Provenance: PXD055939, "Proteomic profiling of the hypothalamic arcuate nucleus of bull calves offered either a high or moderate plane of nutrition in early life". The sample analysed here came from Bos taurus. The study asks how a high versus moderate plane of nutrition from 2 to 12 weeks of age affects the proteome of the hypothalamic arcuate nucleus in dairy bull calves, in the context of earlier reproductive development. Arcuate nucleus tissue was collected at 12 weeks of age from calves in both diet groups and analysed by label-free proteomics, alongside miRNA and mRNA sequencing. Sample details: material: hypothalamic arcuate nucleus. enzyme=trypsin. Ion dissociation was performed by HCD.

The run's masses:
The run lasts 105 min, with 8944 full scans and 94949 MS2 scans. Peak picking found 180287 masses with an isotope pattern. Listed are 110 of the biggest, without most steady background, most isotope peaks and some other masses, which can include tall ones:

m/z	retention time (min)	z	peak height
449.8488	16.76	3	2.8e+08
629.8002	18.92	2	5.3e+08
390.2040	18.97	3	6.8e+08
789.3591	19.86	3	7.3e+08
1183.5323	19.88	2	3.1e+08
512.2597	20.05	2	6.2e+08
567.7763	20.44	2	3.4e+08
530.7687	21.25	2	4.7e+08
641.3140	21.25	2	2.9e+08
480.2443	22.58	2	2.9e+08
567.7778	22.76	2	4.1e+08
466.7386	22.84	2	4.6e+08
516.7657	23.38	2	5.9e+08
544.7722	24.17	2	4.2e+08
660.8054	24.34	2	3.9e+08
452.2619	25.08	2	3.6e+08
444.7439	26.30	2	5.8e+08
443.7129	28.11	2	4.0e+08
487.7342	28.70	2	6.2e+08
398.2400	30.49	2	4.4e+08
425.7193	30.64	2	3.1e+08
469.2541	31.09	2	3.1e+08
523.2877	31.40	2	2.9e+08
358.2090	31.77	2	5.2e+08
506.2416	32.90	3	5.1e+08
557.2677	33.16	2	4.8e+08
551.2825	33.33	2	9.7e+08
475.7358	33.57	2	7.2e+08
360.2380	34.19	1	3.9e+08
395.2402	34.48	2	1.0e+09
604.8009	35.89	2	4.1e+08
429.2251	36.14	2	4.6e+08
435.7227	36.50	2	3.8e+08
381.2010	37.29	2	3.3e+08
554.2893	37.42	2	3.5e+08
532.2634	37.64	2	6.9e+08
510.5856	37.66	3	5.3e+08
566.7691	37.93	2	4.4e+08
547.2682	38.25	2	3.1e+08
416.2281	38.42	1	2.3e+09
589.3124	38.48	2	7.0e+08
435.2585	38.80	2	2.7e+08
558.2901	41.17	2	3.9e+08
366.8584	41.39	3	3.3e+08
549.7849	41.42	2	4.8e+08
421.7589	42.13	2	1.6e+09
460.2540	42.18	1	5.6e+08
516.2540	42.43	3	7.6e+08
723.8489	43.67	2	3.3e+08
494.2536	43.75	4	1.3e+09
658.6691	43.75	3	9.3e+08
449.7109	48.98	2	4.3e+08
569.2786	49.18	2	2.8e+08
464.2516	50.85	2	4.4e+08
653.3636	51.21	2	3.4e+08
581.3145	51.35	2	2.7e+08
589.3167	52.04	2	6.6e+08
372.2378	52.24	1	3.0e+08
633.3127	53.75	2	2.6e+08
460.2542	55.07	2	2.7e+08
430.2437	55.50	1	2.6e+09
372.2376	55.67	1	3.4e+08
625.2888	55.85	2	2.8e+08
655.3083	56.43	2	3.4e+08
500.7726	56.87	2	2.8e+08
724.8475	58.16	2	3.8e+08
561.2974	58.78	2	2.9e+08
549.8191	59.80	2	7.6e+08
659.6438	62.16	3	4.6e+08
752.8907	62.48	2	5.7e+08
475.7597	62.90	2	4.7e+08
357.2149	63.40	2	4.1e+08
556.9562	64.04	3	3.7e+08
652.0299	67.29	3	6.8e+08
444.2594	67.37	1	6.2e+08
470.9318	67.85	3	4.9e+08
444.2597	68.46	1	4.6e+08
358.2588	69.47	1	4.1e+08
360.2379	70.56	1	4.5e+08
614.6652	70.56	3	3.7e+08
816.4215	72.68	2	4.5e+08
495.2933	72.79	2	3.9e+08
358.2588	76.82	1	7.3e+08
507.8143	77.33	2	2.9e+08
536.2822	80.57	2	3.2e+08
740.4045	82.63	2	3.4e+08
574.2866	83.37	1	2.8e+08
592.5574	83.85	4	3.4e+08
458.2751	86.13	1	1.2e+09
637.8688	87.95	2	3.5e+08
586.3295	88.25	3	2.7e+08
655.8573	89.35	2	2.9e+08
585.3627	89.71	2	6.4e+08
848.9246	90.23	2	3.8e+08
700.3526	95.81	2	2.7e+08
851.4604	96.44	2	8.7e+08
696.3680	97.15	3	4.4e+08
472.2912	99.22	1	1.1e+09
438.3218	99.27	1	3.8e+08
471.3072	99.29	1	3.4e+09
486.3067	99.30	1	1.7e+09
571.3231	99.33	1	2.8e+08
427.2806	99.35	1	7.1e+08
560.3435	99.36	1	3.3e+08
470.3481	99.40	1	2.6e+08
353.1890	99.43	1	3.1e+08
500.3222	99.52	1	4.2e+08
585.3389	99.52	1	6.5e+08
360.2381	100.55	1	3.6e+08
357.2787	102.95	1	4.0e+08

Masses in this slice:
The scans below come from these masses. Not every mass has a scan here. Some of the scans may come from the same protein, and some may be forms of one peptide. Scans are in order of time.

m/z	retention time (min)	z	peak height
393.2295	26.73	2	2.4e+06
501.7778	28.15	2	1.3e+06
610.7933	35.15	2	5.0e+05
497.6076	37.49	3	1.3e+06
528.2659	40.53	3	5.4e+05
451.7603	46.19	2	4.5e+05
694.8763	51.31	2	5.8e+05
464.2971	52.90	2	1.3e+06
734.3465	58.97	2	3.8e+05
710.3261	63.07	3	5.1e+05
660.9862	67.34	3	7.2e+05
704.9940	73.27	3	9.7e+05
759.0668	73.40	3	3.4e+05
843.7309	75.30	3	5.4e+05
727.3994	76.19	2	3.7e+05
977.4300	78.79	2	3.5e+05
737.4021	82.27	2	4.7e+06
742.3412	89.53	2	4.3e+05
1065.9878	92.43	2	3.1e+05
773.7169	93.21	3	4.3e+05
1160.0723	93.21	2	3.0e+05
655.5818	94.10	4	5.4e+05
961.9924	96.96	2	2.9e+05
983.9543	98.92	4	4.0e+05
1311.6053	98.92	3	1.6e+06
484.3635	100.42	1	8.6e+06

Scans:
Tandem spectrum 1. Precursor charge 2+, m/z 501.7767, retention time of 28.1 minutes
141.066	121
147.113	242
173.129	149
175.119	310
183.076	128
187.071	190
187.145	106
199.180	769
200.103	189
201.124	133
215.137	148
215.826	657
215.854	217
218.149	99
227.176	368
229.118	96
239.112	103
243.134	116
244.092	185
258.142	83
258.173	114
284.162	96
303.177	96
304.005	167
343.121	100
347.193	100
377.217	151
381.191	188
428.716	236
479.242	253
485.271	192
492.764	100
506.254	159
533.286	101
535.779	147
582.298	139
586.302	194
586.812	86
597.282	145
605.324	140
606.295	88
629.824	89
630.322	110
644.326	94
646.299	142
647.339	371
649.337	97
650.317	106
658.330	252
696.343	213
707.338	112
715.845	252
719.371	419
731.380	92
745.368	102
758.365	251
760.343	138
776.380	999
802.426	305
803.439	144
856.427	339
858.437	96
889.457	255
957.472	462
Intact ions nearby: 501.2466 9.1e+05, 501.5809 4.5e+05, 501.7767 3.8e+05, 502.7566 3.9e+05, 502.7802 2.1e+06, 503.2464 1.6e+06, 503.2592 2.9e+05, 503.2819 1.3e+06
Assignments:
147.11	y(1) +K
218.15	y(2) +A
347.19	y(3) +E
647.34	y(7)
776.38	y(8) +E
889.46	y(9) +L
227.18	b(2) +IL
201.12	y(2)-17
485.27	y(5)-18
758.37	y(8)-18
199.18	a(2)
Assignment: ILEGSGVEAK
Estimated confidence: very high, 99%
Other possibilities: -
From: TRPM8 channel-associated factor 1 (TCAF1, A5PJN5)

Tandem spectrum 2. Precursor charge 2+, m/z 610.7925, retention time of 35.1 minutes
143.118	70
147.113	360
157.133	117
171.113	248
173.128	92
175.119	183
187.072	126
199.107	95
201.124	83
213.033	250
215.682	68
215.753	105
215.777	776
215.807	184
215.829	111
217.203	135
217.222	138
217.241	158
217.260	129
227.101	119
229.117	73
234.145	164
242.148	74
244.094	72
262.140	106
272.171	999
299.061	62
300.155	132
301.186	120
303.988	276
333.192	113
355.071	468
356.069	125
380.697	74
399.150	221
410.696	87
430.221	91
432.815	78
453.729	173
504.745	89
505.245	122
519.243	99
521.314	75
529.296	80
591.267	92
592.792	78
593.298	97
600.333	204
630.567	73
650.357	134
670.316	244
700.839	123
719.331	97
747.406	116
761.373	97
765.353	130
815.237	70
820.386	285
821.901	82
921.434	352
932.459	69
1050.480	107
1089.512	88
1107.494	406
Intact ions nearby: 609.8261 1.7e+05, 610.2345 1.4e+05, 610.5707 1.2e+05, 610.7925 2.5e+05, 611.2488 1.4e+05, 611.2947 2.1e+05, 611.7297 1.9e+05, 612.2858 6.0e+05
Assignments:
147.11	y(1) +K
333.19	y(2) +W
719.33	y(5) +QEE
820.39	y(6) +T
410.70	y(6)^2
921.43	y(7) +T
1050.48	y(8) +E
1107.49	y(9) +G
171.11	b(2) +LG
300.16	b(3) +E
143.12	a(2)
Assignment: LGETTQEEWK
Estimated confidence: very high, 99%
Other possibilities: -
From: TRPM8 channel-associated factor 1 (TCAF1, A5PJN5)

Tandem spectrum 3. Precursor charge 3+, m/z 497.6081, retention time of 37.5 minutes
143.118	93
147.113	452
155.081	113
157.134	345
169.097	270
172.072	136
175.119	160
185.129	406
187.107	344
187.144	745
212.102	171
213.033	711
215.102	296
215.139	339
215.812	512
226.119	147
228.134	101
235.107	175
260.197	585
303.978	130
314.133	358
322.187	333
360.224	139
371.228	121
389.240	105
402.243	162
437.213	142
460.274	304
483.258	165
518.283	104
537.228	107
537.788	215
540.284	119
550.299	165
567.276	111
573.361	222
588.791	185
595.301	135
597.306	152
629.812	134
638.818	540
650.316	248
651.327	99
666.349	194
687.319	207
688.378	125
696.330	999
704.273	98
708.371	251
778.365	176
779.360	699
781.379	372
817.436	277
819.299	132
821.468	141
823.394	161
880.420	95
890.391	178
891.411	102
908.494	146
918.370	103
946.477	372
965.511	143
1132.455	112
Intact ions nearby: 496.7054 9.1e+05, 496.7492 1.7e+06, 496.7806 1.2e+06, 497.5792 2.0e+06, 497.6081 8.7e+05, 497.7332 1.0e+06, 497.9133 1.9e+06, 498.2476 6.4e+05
Assignments:
147.11	y(1) +K
360.22	y(4) +GGV
908.49	y(9)
965.51	y(10) +G
483.26	y(10)^2
540.28	y(11)^2 +N
597.31	y(12)^2 +N
185.13	b(2) +LA
588.79	y(12)-17^2
157.13	a(2)
Assignment: LAINNGPNSLHGGVK
Estimated confidence: high, 90%
Other possibilities: -
From: Galactose mutarotase (GALM, Q5EA79)
Probable co-eluting peptide: NGDGTIDFR (2+), giving b(2) 172.07, y(1) 175.12, y(2) 322.19, y(3) 437.21, y(4) 550.30, y(6) 708.37, y(7) 823.39, y(8) 880.42

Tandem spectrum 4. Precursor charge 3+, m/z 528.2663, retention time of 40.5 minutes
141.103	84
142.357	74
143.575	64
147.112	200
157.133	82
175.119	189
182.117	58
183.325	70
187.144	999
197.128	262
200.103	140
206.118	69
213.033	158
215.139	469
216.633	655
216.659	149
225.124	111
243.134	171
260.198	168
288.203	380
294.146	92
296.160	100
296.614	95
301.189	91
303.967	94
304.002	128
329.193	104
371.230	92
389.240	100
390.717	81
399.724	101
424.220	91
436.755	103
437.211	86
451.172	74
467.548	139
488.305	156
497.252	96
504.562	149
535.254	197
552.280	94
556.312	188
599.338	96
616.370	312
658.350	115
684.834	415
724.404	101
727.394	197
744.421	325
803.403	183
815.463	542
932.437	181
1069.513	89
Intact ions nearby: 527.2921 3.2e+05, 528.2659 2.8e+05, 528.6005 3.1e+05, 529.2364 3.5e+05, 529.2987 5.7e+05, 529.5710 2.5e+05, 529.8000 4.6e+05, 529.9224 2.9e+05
Assignments:
175.12	y(1) +R
288.20	y(2) +L
803.40	y(8)
932.44	y(9) +E
1069.51	y(10) +H
535.25	y(10)^2
684.83	y(13)^2 +DAL
215.14	b(2) +TL
197.13	b(2)-18
187.14	a(2)
437.21	DALH internal
Assignment: TLDALHEGTGGQDLR
Estimated confidence: high, 90%
Other possibilities: -
From: Epiplakin 1 (EPPK1, A0A3Q1LMV9)

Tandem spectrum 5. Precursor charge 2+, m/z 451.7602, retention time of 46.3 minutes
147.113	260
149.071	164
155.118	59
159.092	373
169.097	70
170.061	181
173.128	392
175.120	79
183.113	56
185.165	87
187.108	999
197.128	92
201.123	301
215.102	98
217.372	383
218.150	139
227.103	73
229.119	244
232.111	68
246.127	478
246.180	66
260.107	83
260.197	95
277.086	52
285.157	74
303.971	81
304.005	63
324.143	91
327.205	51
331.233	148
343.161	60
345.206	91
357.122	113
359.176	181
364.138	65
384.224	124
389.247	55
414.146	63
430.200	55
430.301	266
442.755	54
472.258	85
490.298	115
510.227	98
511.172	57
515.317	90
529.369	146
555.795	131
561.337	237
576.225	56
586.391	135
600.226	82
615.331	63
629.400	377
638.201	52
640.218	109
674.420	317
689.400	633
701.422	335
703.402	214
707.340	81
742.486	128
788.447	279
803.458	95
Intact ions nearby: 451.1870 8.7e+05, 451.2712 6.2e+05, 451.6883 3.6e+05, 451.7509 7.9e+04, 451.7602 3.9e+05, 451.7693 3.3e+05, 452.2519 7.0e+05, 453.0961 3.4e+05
Assignments: no ion series assigned
Assignment: unassigned
Seems to contain ions of: LSDGVAVLK (2+), giving y(1) 147.11, b(2) 201.12, y(2) 260.20, y(4) 430.30, y(5) 529.37, y(6) 586.39, y(7) 701.42, y(8) 788.45

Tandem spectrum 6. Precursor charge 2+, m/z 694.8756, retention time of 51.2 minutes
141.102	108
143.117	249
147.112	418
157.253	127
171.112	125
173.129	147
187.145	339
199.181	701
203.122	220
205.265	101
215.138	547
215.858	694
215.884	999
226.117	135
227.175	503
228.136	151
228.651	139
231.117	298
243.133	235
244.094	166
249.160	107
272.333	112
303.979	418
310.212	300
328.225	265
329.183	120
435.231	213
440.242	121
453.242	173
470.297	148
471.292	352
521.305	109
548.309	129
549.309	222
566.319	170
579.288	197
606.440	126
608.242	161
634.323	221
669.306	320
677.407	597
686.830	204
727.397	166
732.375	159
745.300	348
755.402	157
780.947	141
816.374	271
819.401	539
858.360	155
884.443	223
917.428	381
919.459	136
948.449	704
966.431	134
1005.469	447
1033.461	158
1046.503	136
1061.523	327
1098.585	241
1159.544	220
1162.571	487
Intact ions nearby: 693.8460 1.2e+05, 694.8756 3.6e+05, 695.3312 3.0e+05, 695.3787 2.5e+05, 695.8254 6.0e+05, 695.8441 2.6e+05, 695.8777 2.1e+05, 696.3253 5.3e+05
Assignments:
147.11	y(1) +K
471.29	y(4) +PQV
732.38	y(6) +M(ox)N
819.40	y(7) +S
948.45	y(8) +E
1061.52	y(9) +L
1162.57	y(10) +T
227.18	b(2) +IL
328.23	b(3) +T
755.40	y(7)-64
884.44	y(8)-64
1098.59	y(10)-64
310.21	b(3)-18
199.18	a(2)
Assignment: ILTLESM(ox)NPQVK
Estimated confidence: very high, 99%
Other possibilities: -
From: alanine transaminase (GPT2, E1BF40)
Probable co-eluting peptide: MVLETFGGDGHAR (2+), giving b(2) 231.12, y(7) 669.31, y(8) 816.37, y(9) 917.43, y(11) 1159.54

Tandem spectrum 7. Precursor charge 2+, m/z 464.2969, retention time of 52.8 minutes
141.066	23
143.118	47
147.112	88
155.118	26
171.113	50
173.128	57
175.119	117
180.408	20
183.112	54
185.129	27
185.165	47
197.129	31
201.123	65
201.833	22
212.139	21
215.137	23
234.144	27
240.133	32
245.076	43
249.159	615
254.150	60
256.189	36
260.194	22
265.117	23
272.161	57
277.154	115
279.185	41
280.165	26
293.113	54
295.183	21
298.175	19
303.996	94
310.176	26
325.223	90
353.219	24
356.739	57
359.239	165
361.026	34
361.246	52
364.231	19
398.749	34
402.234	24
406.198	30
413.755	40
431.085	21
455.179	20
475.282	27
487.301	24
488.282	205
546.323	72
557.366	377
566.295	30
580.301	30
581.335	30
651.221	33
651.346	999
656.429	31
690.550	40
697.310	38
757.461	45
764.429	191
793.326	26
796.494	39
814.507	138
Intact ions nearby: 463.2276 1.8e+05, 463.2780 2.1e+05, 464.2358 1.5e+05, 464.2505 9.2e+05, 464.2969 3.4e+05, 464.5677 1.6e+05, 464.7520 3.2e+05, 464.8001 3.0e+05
Assignments:
147.11	y(1) +K
260.19	y(2) +I
361.25	y(3) +T
557.37	y(5) +PV
279.19	y(5)^2
656.43	y(6) +V
814.51	y(8) +GT
171.11	b(2) +LG
272.16	b(3) +T
796.49	y(8)-18
398.75	y(8)-18^2
254.15	b(3)-18
353.22	b(4)-18
143.12	a(2)
280.17	TVP-18 internal
298.18	TVP internal
Assignment: LGTVPVTIK
Estimated confidence: very high, 99%
Other possibilities: -
From: TRPM8 channel-associated factor 1 (TCAF1, A5PJN5)
Probable co-eluting peptide: YLYEIAR (2+), giving y(1) 175.12, b(2) 277.15, y(3) 359.24, y(4) 488.28, y(5) 651.35, y(6) 764.43

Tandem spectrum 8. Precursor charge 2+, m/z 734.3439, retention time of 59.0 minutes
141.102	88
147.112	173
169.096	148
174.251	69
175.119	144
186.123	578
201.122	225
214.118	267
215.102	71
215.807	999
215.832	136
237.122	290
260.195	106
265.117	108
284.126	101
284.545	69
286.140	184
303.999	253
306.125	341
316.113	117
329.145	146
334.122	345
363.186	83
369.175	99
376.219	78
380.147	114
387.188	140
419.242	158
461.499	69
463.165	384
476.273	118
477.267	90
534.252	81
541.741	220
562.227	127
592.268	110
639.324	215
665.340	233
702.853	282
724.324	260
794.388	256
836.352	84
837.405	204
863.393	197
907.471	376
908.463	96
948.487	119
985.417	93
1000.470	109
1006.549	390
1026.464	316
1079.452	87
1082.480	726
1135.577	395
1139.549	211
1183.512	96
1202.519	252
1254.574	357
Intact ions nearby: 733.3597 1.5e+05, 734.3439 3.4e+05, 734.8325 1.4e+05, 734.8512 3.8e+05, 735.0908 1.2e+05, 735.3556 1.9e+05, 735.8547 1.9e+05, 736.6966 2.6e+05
Assignments:
147.11	y(1) +K
363.19	y(3) +TD
476.27	y(4) +L
1026.46	y(8)
1139.55	y(9) +L
1254.57	y(10) +D
214.12	b(2) +NV
329.15	b(3) +D
863.39	b(7)
186.12	a(2)
Assignment: NVDLYEEELTDK
Estimated confidence: very high, 99%
Other possibilities: -
From: Torsin-3A (TOR3A, F6R1P1)
Probable co-eluting peptide: M(ox)WEVLESTTQTK (2+), giving b(2) 334.12, y(3) 376.22, b(3) 463.17, y(4) 477.27, y(7) 794.39, y(8) 907.47, y(9) 1006.55, y(10) 1135.58

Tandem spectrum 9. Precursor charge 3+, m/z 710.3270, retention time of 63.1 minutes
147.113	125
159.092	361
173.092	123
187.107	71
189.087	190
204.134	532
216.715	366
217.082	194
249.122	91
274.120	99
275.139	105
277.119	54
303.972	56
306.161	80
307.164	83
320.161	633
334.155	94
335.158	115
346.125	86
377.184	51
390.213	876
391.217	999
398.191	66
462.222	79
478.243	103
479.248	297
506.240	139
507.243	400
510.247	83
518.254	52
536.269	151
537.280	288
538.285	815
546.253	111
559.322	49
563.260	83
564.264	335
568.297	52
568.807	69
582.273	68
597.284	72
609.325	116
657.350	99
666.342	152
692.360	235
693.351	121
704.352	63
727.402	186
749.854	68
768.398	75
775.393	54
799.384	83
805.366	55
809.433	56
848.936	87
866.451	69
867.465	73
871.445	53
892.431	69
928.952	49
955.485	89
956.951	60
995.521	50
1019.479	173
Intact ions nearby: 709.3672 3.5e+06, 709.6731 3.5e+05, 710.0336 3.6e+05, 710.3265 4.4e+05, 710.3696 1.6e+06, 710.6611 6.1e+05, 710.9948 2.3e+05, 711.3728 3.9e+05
Assignments:
559.32	y(5)
775.39	y(7) +TD
1019.48	y(9) +PM(ox)
510.25	y(9)^2
749.85	y(13)^2
799.38	y(14)^2 +V
892.43	y(15)^2 +W
956.95	y(16)^2 +E
217.08	b(2) +SE
346.13	b(3) +E
955.49	y(9)-64
478.24	y(9)-64^2
189.09	a(2)
159.09	W immonium
Assignment: SEEWVDNHLPM(ox)TDAELAR
Estimated confidence: high, 90%
Other possibilities: -
From: Perilipin (PLIN3, Q3SX32)

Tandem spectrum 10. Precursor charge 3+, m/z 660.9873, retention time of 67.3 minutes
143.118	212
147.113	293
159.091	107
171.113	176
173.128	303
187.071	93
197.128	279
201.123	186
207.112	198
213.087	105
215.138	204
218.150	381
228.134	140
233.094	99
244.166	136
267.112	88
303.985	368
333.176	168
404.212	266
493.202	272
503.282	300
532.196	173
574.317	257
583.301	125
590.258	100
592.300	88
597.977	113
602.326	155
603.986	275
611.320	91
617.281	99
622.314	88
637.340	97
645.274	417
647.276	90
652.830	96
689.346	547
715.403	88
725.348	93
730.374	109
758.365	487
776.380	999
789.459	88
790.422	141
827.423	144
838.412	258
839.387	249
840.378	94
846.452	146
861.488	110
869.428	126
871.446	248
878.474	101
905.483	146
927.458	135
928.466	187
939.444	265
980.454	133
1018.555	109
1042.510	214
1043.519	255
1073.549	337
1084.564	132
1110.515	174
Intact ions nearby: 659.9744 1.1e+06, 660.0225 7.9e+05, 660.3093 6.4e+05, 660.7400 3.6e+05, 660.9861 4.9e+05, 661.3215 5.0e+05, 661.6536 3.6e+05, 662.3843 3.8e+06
Assignments:
147.11	y(1) +K
218.15	y(2) +A
333.18	y(3) +D
404.21	y(4) +A
503.28	y(5) +V
574.32	y(6) +A
689.35	y(7) +D
776.38	y(8) +S
939.44	y(9) +Y
1110.52	y(11) +GN
532.20	b(4)
645.27	b(5) +I
758.37	b(6) +L
871.45	b(7) +L
928.47	b(8) +G
1042.51	b(9) +N
201.12	y(2)-17
207.11	a(2)
730.37	a(6)
143.12	LG-28 internal
171.11	LG internal
187.07	DA internal
1043.52	b(9) 13C
Assignment: AYC(cam)HILLGNYSDAVADAK
Estimated confidence: very high, 99%
Other possibilities: -
From: Protein SGT1 homolog (SUGT1, Q2KIK0)

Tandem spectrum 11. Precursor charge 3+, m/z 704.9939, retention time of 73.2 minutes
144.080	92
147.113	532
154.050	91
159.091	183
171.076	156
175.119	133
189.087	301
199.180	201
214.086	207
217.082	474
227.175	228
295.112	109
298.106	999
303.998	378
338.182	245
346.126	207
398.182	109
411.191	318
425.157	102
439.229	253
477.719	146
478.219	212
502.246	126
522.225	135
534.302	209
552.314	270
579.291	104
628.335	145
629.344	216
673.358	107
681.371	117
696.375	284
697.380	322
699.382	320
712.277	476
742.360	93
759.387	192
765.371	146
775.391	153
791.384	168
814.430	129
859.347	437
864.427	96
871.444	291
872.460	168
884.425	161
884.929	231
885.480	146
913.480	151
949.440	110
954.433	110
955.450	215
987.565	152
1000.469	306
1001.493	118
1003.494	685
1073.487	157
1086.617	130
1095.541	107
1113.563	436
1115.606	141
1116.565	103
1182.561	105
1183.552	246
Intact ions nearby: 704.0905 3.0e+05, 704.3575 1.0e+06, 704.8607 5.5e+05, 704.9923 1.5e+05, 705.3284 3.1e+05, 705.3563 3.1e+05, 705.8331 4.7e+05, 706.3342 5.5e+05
Relative to scan 9, this peptide measures about 16.00 Da lighter. Shared peaks include scan 9's b(2), b(3) and y(7). Shifted by that mass, divided by the ion's charge: scan 9's y(9) to 1003.49, y(9)^2 to 502.25, y(14)^2 to 791.38, y(15)^2 to 884.43.
Assignments:
175.12	y(1) +R
775.39	y(7)
1003.49	y(9) +PM
502.25	y(9)^2
1116.57	y(10) +L
791.38	y(14)^2
884.43	y(15)^2 +W
217.08	b(2) +SE
346.13	b(3) +E
189.09	a(2)
159.09	W immonium
884.93	y(15)^2 13C
Assignment: SEEWVDNHLPMTDAELAR
Estimated confidence: high, 90%
Other possibilities: -
From: Perilipin (PLIN3, Q3SX32)

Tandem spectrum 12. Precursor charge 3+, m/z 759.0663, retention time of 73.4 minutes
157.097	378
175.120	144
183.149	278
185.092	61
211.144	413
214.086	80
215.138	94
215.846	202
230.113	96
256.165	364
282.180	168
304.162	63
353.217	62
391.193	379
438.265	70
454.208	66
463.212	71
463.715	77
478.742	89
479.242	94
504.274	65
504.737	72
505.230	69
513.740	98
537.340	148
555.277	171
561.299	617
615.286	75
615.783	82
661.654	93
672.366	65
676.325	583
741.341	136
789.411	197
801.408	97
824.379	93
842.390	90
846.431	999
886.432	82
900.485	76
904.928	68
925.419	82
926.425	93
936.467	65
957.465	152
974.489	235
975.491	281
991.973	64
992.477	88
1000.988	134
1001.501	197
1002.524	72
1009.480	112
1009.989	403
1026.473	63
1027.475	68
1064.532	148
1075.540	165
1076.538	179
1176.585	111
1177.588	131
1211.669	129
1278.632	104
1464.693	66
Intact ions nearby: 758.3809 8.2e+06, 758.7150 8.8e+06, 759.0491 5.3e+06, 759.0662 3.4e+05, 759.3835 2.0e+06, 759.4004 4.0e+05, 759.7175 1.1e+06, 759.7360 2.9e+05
Assignments:
175.12	y(1) +R
672.37	y(6)
801.41	y(7) +E
900.49	y(8) +V
1211.67	y(11) +PLT
936.47	b(9)
1064.53	b(10) +Q
Assignment: C(cam)VVQHAGLAQPLTVELESPAR
Estimated confidence: high, 90%
Other possibilities: -
From: IgG receptor FcRn large subunit p51 (FCGRT, F6R592)

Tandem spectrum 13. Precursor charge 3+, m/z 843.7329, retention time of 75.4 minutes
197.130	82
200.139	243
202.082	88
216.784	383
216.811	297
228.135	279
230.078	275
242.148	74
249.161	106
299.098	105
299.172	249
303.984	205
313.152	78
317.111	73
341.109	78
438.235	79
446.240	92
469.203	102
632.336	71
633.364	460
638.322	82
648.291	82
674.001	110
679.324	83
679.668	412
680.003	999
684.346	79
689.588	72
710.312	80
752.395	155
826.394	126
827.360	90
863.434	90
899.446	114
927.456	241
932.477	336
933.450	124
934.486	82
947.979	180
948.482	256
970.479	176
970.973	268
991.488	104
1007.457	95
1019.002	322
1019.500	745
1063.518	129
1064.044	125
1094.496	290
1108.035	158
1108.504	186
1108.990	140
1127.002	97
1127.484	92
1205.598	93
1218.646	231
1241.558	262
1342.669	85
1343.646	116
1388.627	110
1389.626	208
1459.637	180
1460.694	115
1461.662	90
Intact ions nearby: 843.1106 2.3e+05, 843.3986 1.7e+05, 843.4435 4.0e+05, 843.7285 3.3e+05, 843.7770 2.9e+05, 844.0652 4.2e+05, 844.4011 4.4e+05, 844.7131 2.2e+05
Assignments:
633.36	y(5)
932.48	y(8) +PSD
1205.60	y(11) +SSV
1342.67	y(12) +H
899.45	y(16)^2
947.98	y(17)^2 +P
991.49	y(18)^2 +S
1063.52	y(20)^2 +GS
230.08	b(2) +DN
317.11	b(3) +S
299.10	b(3)-18
827.36	b(9)-18
202.08	a(2)
948.48	y(17)^2 13C
Assignment: DNSSGSSPLDQVHSSVPSDPLFEK
Estimated confidence: high, 85%
Other possibilities: -
From: RING-type E3 ubiquitin transferase (PJA2, A6QR43)

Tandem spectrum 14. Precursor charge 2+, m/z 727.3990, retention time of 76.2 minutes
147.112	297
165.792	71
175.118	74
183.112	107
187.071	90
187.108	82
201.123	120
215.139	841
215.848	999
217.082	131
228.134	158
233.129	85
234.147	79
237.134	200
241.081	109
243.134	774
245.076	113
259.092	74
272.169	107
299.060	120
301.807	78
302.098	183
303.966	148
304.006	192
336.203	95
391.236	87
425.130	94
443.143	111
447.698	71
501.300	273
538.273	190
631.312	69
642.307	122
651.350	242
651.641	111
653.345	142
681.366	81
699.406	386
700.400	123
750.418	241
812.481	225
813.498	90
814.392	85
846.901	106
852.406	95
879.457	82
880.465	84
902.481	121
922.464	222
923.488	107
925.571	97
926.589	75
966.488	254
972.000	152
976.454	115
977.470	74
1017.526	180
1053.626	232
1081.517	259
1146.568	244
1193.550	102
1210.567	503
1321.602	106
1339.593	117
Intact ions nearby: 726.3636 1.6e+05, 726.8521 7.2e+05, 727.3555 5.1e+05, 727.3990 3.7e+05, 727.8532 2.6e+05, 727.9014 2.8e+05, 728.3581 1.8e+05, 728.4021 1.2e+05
Assignments:
147.11	y(1) +K
234.15	y(2) +S
501.30	y(5) +PGL
699.41	y(7) +PT
812.48	y(8) +L
925.57	y(9) +L
1053.63	y(11) +GA
187.07	b(2) +GE
302.10	b(3) +D
642.31	b(7)
Assignment: GEDVGALLPTPGLSK
Estimated confidence: very high, 99%
Other possibilities: -
From: IgG receptor FcRn large subunit p51 (FCGRT, F6R592)
Probable co-eluting peptide: IEEDSEVLM(ox)MIK (2+), giving b(2) 243.13, y(3) 391.24, y(4) 538.27, y(9) 1081.52, y(10) 1210.57

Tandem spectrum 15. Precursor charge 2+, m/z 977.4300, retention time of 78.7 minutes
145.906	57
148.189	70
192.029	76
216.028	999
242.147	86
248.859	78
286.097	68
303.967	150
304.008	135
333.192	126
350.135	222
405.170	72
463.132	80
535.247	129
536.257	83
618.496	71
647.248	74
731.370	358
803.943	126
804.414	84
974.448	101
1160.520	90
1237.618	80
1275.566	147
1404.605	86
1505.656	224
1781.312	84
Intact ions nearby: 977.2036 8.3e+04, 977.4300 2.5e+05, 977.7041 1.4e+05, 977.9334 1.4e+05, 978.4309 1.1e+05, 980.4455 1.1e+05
Assignments:
333.19	y(2) +WK
535.25	y(4) +SD
731.37	y(6) +PV
974.45	y(8) +DQ
1160.52	y(9) +W
1275.57	y(10) +D
1404.61	y(11) +E
1505.66	y(12) +T
350.14	b(3) +EGY
Assignment: EGYVTEDWDQPVSDWK
Estimated confidence: very high, 99%
Other possibilities: -
From: F-box only protein 6 (FBXO6, Q3SX24)

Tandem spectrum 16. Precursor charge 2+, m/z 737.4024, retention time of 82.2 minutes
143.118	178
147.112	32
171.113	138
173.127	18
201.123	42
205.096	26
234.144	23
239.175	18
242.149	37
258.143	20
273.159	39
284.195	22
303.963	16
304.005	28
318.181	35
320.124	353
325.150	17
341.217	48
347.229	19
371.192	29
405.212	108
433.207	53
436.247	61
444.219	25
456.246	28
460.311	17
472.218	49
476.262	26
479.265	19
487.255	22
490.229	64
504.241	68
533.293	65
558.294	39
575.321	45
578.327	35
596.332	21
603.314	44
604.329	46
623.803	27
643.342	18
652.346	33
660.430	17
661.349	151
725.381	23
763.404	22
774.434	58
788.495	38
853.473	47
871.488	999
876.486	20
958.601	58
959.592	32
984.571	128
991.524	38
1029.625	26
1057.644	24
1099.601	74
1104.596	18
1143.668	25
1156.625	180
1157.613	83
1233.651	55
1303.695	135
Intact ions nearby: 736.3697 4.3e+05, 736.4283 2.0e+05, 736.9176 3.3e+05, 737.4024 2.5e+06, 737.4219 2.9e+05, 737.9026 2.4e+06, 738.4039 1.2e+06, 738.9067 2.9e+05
Assignments:
147.11	y(1) +K
533.29	y(5)
604.33	y(6) +A
661.35	y(7) +G
774.43	y(8) +L
871.49	y(9) +P
436.25	y(9)^2
984.57	y(10) +L
1099.60	y(11) +D
1156.63	y(12) +G
1303.70	y(13) +F
652.35	y(13)^2
171.11	b(2) +AV
318.18	b(3) +F
490.23	b(5) +GD
603.31	b(6) +L
258.14	y(2)-18
643.34	y(7)-18
853.47	y(9)-18
472.22	b(5)-18
143.12	a(2)
575.32	a(6)
205.10	FG internal
242.15	LGA internal
320.12	FGD internal
433.21	FGDL internal
Assignment: AVFGDLPLGAGTVEK
Estimated confidence: very high, 99%
Other possibilities: -
From: Galactose mutarotase (GALM, Q5EA79)
Probable co-eluting peptide: LSENAGIQSLLLSK (2+), giving b(2) 201.12, y(2) 234.14, y(3) 347.23, y(4) 460.31, y(6) 660.43, y(10) 1029.63, y(11) 1143.67

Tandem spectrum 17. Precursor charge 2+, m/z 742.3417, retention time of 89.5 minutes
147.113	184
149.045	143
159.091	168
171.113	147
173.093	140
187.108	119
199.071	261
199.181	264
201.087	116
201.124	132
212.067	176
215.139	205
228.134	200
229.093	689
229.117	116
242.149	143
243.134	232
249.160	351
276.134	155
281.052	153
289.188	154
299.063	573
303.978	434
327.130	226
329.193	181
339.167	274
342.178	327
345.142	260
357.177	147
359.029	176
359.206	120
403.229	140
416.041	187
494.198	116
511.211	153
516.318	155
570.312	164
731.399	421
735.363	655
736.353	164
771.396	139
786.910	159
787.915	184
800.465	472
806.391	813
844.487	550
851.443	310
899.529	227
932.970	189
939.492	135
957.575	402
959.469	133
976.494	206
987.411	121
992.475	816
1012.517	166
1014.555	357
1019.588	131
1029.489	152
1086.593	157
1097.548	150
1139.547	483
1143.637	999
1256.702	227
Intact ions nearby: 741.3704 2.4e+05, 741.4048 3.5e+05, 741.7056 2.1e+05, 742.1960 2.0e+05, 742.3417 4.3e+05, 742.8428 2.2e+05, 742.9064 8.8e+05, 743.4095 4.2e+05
Assignments:
329.19	y(3) +GPR
735.36	y(6) +GWY
806.39	y(7) +A
992.48	y(8) +W
1139.55	y(9) +F
345.14	b(3) +DTQ
199.07	b(2)-18
327.13	b(3)-18
159.09	W immonium
Assignment: DTQFWAGWYGPR
Estimated confidence: high, 90%
Other possibilities: -
From: F-box only protein 6 (FBXO6, Q3SX24)
Probable co-eluting peptide: NNLGELINTLNAAK (2+), giving y(1) 147.11, b(2) 229.09, y(3) 289.19, b(3) 342.18, y(4) 403.23, y(5) 516.32, y(8) 844.49, y(9) 957.58, y(11) 1143.64

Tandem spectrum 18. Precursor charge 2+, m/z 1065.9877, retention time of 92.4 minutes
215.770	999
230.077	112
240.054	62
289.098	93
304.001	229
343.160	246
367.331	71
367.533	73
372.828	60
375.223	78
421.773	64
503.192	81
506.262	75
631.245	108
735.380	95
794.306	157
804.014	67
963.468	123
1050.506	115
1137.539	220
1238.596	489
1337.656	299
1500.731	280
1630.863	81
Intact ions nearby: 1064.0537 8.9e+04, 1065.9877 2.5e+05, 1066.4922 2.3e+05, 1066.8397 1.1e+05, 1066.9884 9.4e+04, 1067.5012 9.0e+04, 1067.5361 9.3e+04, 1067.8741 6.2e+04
Assignments:
375.22	y(3) +LDK
506.26	y(4) +M
735.38	y(6) +TQ
963.47	y(8) +DL
1050.51	y(9) +S
1137.54	y(10) +S
1238.60	y(11) +T
1337.66	y(12) +V
1500.73	y(13) +Y
230.08	b(2) +ND
343.16	b(3) +L
503.19	b(4) +C(cam)
631.25	b(5) +Q
794.31	b(6) +Y
289.10	C(cam)Q internal
Assignment: NDLC(cam)QYVTSSDLTQMLDK
Estimated confidence: very high, 99%
Other possibilities: -
From: Histamine N-methyltransferase (HNMT, Q58DV7)

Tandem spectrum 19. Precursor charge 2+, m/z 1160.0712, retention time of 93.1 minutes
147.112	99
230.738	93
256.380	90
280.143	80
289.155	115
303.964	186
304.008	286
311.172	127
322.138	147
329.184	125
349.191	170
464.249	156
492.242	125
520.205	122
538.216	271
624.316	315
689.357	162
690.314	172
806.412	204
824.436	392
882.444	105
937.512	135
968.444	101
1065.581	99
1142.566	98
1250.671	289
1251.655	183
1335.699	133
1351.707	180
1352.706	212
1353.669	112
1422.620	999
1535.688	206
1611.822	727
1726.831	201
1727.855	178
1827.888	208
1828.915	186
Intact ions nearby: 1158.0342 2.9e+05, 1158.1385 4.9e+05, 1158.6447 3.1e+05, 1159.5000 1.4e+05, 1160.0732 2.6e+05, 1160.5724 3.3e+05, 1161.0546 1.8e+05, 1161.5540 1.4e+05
Assignments:
147.11	y(1) +K
349.19	y(3) +AM
624.32	y(5) +FQ
824.44	y(7) +SL
937.51	y(8) +I
1065.58	y(9) +Q
1250.67	y(11) +GQ
1351.71	y(12) +T
1611.82	y(14) +PY
806.41	y(14)^2
1726.83	y(15) +D
1827.89	y(16) +T
329.18	b(4)
492.24	b(5) +Y
968.44	b(9)
311.17	b(4)-18
690.31	b(7)-18
464.25	a(5)
322.14	TGY internal
1352.71	y(12) 13C
Assignment: AVTGYTDPYTGQQISLFQAMK
Estimated confidence: very high, 99%
Other possibilities: -
From: Epiplakin 1 (EPPK1, A0A3Q1LMV9)

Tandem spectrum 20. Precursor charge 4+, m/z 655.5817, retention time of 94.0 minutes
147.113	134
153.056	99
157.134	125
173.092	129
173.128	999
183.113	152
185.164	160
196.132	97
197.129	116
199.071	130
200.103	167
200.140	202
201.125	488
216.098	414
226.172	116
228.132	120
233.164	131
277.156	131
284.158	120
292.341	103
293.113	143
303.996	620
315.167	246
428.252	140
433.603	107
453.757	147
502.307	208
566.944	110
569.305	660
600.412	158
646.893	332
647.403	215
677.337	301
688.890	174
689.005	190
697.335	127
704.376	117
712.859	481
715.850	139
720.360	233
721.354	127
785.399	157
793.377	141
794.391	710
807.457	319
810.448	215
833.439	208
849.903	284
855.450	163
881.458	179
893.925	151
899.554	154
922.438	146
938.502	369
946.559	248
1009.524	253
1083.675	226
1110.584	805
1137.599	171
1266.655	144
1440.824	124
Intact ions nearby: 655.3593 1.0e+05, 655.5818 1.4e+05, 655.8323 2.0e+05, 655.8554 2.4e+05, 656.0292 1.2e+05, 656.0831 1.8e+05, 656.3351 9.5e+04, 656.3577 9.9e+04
Assignments:
147.11	y(1) +K
810.45	y(6)
1137.60	y(9) +PTE
569.31	y(9)^2
677.34	y(11)^2 +SE
712.86	y(12)^2 +A
794.39	y(13)^2 +Y
893.93	y(15)^2 +AQ
216.10	b(2) +TN
315.17	b(3) +V
428.25	b(4) +L
720.36	b(6) +YE
833.44	b(7) +L
1266.66	b(11)
200.14	y(3)-17^2
785.40	y(13)-18^2
849.90	y(14)-17^2
199.07	b(2)-17
Assignment: TNVLYELAQYASEPTEHEQLRK
Estimated confidence: very high, 99%
Other possibilities: -
From: NADPH--cytochrome P450 reductase (POR, Q3SYT8)

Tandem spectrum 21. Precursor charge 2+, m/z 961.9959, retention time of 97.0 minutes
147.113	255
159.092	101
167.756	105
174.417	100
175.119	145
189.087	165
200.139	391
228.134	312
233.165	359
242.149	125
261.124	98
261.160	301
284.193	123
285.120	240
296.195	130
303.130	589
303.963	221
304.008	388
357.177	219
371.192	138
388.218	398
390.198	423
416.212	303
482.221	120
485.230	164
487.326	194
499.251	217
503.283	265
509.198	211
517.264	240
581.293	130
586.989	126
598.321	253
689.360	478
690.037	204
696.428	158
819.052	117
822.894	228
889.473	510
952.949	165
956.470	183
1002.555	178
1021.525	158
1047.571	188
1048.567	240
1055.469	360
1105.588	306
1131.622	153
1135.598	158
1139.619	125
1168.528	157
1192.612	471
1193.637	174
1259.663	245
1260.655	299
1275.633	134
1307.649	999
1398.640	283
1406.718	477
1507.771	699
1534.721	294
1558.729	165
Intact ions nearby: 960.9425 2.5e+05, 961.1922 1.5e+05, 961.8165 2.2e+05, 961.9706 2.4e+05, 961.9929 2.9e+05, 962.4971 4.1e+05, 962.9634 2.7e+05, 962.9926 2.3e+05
Assignments:
147.11	y(1) +K
487.33	y(5)
1048.57	y(10)
1105.59	y(11) +G
1192.61	y(12) +S
1307.65	y(13) +D
1406.72	y(14) +V
1507.77	y(15) +T
189.09	b(2) +ST
303.13	b(3) +N
416.21	b(4) +I
517.26	b(5) +T
285.12	b(3)-18
499.25	b(5)-18
598.32	b(6)-18
388.22	a(4)
228.13	LGG internal
357.18	ELGG internal
Assignment: STNITVDSGGFDELGGLLK
Estimated confidence: high, 90%
Other possibilities: -
From: Phosphatidylinositol binding clathrin assembly protein (PICALM, F1N605)

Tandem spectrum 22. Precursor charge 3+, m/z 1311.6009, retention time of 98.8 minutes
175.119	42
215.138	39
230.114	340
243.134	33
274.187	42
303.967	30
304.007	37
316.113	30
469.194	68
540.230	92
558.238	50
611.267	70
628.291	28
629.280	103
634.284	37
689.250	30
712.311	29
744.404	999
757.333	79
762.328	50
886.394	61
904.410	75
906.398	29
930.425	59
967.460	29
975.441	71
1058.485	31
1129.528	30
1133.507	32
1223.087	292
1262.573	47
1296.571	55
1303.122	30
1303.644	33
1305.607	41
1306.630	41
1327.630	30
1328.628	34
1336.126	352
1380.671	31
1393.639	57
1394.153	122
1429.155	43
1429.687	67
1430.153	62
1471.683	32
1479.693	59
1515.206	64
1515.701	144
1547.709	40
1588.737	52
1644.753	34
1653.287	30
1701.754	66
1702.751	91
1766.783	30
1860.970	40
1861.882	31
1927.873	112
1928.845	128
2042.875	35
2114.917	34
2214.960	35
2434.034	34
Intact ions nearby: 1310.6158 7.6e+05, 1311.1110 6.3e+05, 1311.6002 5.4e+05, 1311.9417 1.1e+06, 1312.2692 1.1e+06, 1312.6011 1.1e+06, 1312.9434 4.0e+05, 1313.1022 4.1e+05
Assignments:
175.12	y(1) +R
274.19	y(2) +V
744.40	y(6)
1133.51	y(9) +C(cam)ND
1296.57	y(10) +Y
1766.78	y(14)
1223.09	y(20)^2
1336.13	y(22)^2 +PE
1393.64	y(23)^2 +D
1429.16	y(24)^2 +A
1479.69	y(25)^2 +T
1515.21	y(26)^2 +A
1588.74	y(27)^2 +F
243.13	b(2) +EI
558.24	b(5) +EDA
629.28	b(6) +A
757.33	b(7) +Q
904.41	b(8) +F
975.44	b(9) +A
1262.57	b(12) +TAD
1861.88	y(15)-18
1327.63	y(22)-17^2
469.19	b(4)-18
540.23	b(5)-18
611.27	b(6)-18
886.39	b(8)-18
1058.49	b(10)-18
1129.53	b(11)-18
1471.68	b(26)-18^2
215.14	a(2)
1305.61	precursor-18^3
316.11	EDA internal
1515.70	y(26)^2 13C
Assignment: EIEDAAQFATADPEPPLEELGYHIYC(cam)NDPPFEVR
Estimated confidence: high, 90%
Other possibilities: -
From: Pyruvate dehydrogenase E1 component subunit alpha, somatic form, mitochondrial (PDHA1, A7MB35)

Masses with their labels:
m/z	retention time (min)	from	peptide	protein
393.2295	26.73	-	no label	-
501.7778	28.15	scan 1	ILEGSGVEAK	TCAF1
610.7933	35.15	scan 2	LGETTQEEWK	TCAF1
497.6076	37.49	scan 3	LAINNGPNSLHGGVK	GALM
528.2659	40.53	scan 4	TLDALHEGTGGQDLR	EPPK1
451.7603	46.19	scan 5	no label	-
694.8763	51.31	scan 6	ILTLESM(ox)NPQVK	GPT2
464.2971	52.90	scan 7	LGTVPVTIK	TCAF1
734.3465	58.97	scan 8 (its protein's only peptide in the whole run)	NVDLYEEELTDK	TOR3A (rests on one peptide)
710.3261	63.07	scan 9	SEEWVDNHLPM(ox)TDAELAR	PLIN3
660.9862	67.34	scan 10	AYC(cam)HILLGNYSDAVADAK	SUGT1
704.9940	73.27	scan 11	SEEWVDNHLPMTDAELAR	PLIN3
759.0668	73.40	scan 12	C(cam)VVQHAGLAQPLTVELESPAR	FCGRT
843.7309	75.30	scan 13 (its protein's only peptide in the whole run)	DNSSGSSPLDQVHSSVPSDPLFEK	PJA2 (rests on one peptide)
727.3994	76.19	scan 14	GEDVGALLPTPGLSK	FCGRT
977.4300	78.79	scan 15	EGYVTEDWDQPVSDWK	FBXO6
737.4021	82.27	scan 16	AVFGDLPLGAGTVEK	GALM
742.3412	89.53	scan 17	DTQFWAGWYGPR	FBXO6
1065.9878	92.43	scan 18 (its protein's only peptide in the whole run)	NDLC(cam)QYVTSSDLTQMLDK	HNMT (rests on one peptide)
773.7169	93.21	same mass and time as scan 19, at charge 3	AVTGYTDPYTGQQISLFQAMK	EPPK1
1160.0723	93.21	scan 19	AVTGYTDPYTGQQISLFQAMK	EPPK1
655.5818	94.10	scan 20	TNVLYELAQYASEPTEHEQLRK	POR
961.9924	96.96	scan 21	STNITVDSGGFDELGGLLK	PICALM
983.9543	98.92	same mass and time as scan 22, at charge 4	EIEDAAQFATADPEPPLEELGYHIYC(cam)NDPPFEVR	PDHA1
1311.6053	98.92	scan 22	EIEDAAQFATADPEPPLEELGYHIYC(cam)NDPPFEVR	PDHA1
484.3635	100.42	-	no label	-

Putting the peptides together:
- Scans 1, 2 and 7: 3 peptides of TRPM8 channel-associated factor 1 (TCAF1, A5PJN5). These scans cover residues 104-113, 624-632 and 642-651 of its 921 residues.
- Scans 3 and 16: 2 peptides of Galactose mutarotase (GALM, Q5EA79). These scans cover residues 7-21 and 97-111 of its 342 residues.
- Scans 4 and 19: 2 peptides of Epiplakin 1 (EPPK1, A0A3Q1LMV9). These scans cover residues 687-707 and 1868-1882 of its 3449 residues.
- Scans 12 and 14: 2 peptides of IgG receptor FcRn large subunit p51 (FCGRT, F6R592). These scans cover residues 285-305 and 347-361 of its 365 residues.
- Scans 15 and 17: 2 peptides of F-box only protein 6 (FBXO6, Q3SX24). These scans cover residues 54-69 and 231-242 of its 265 residues.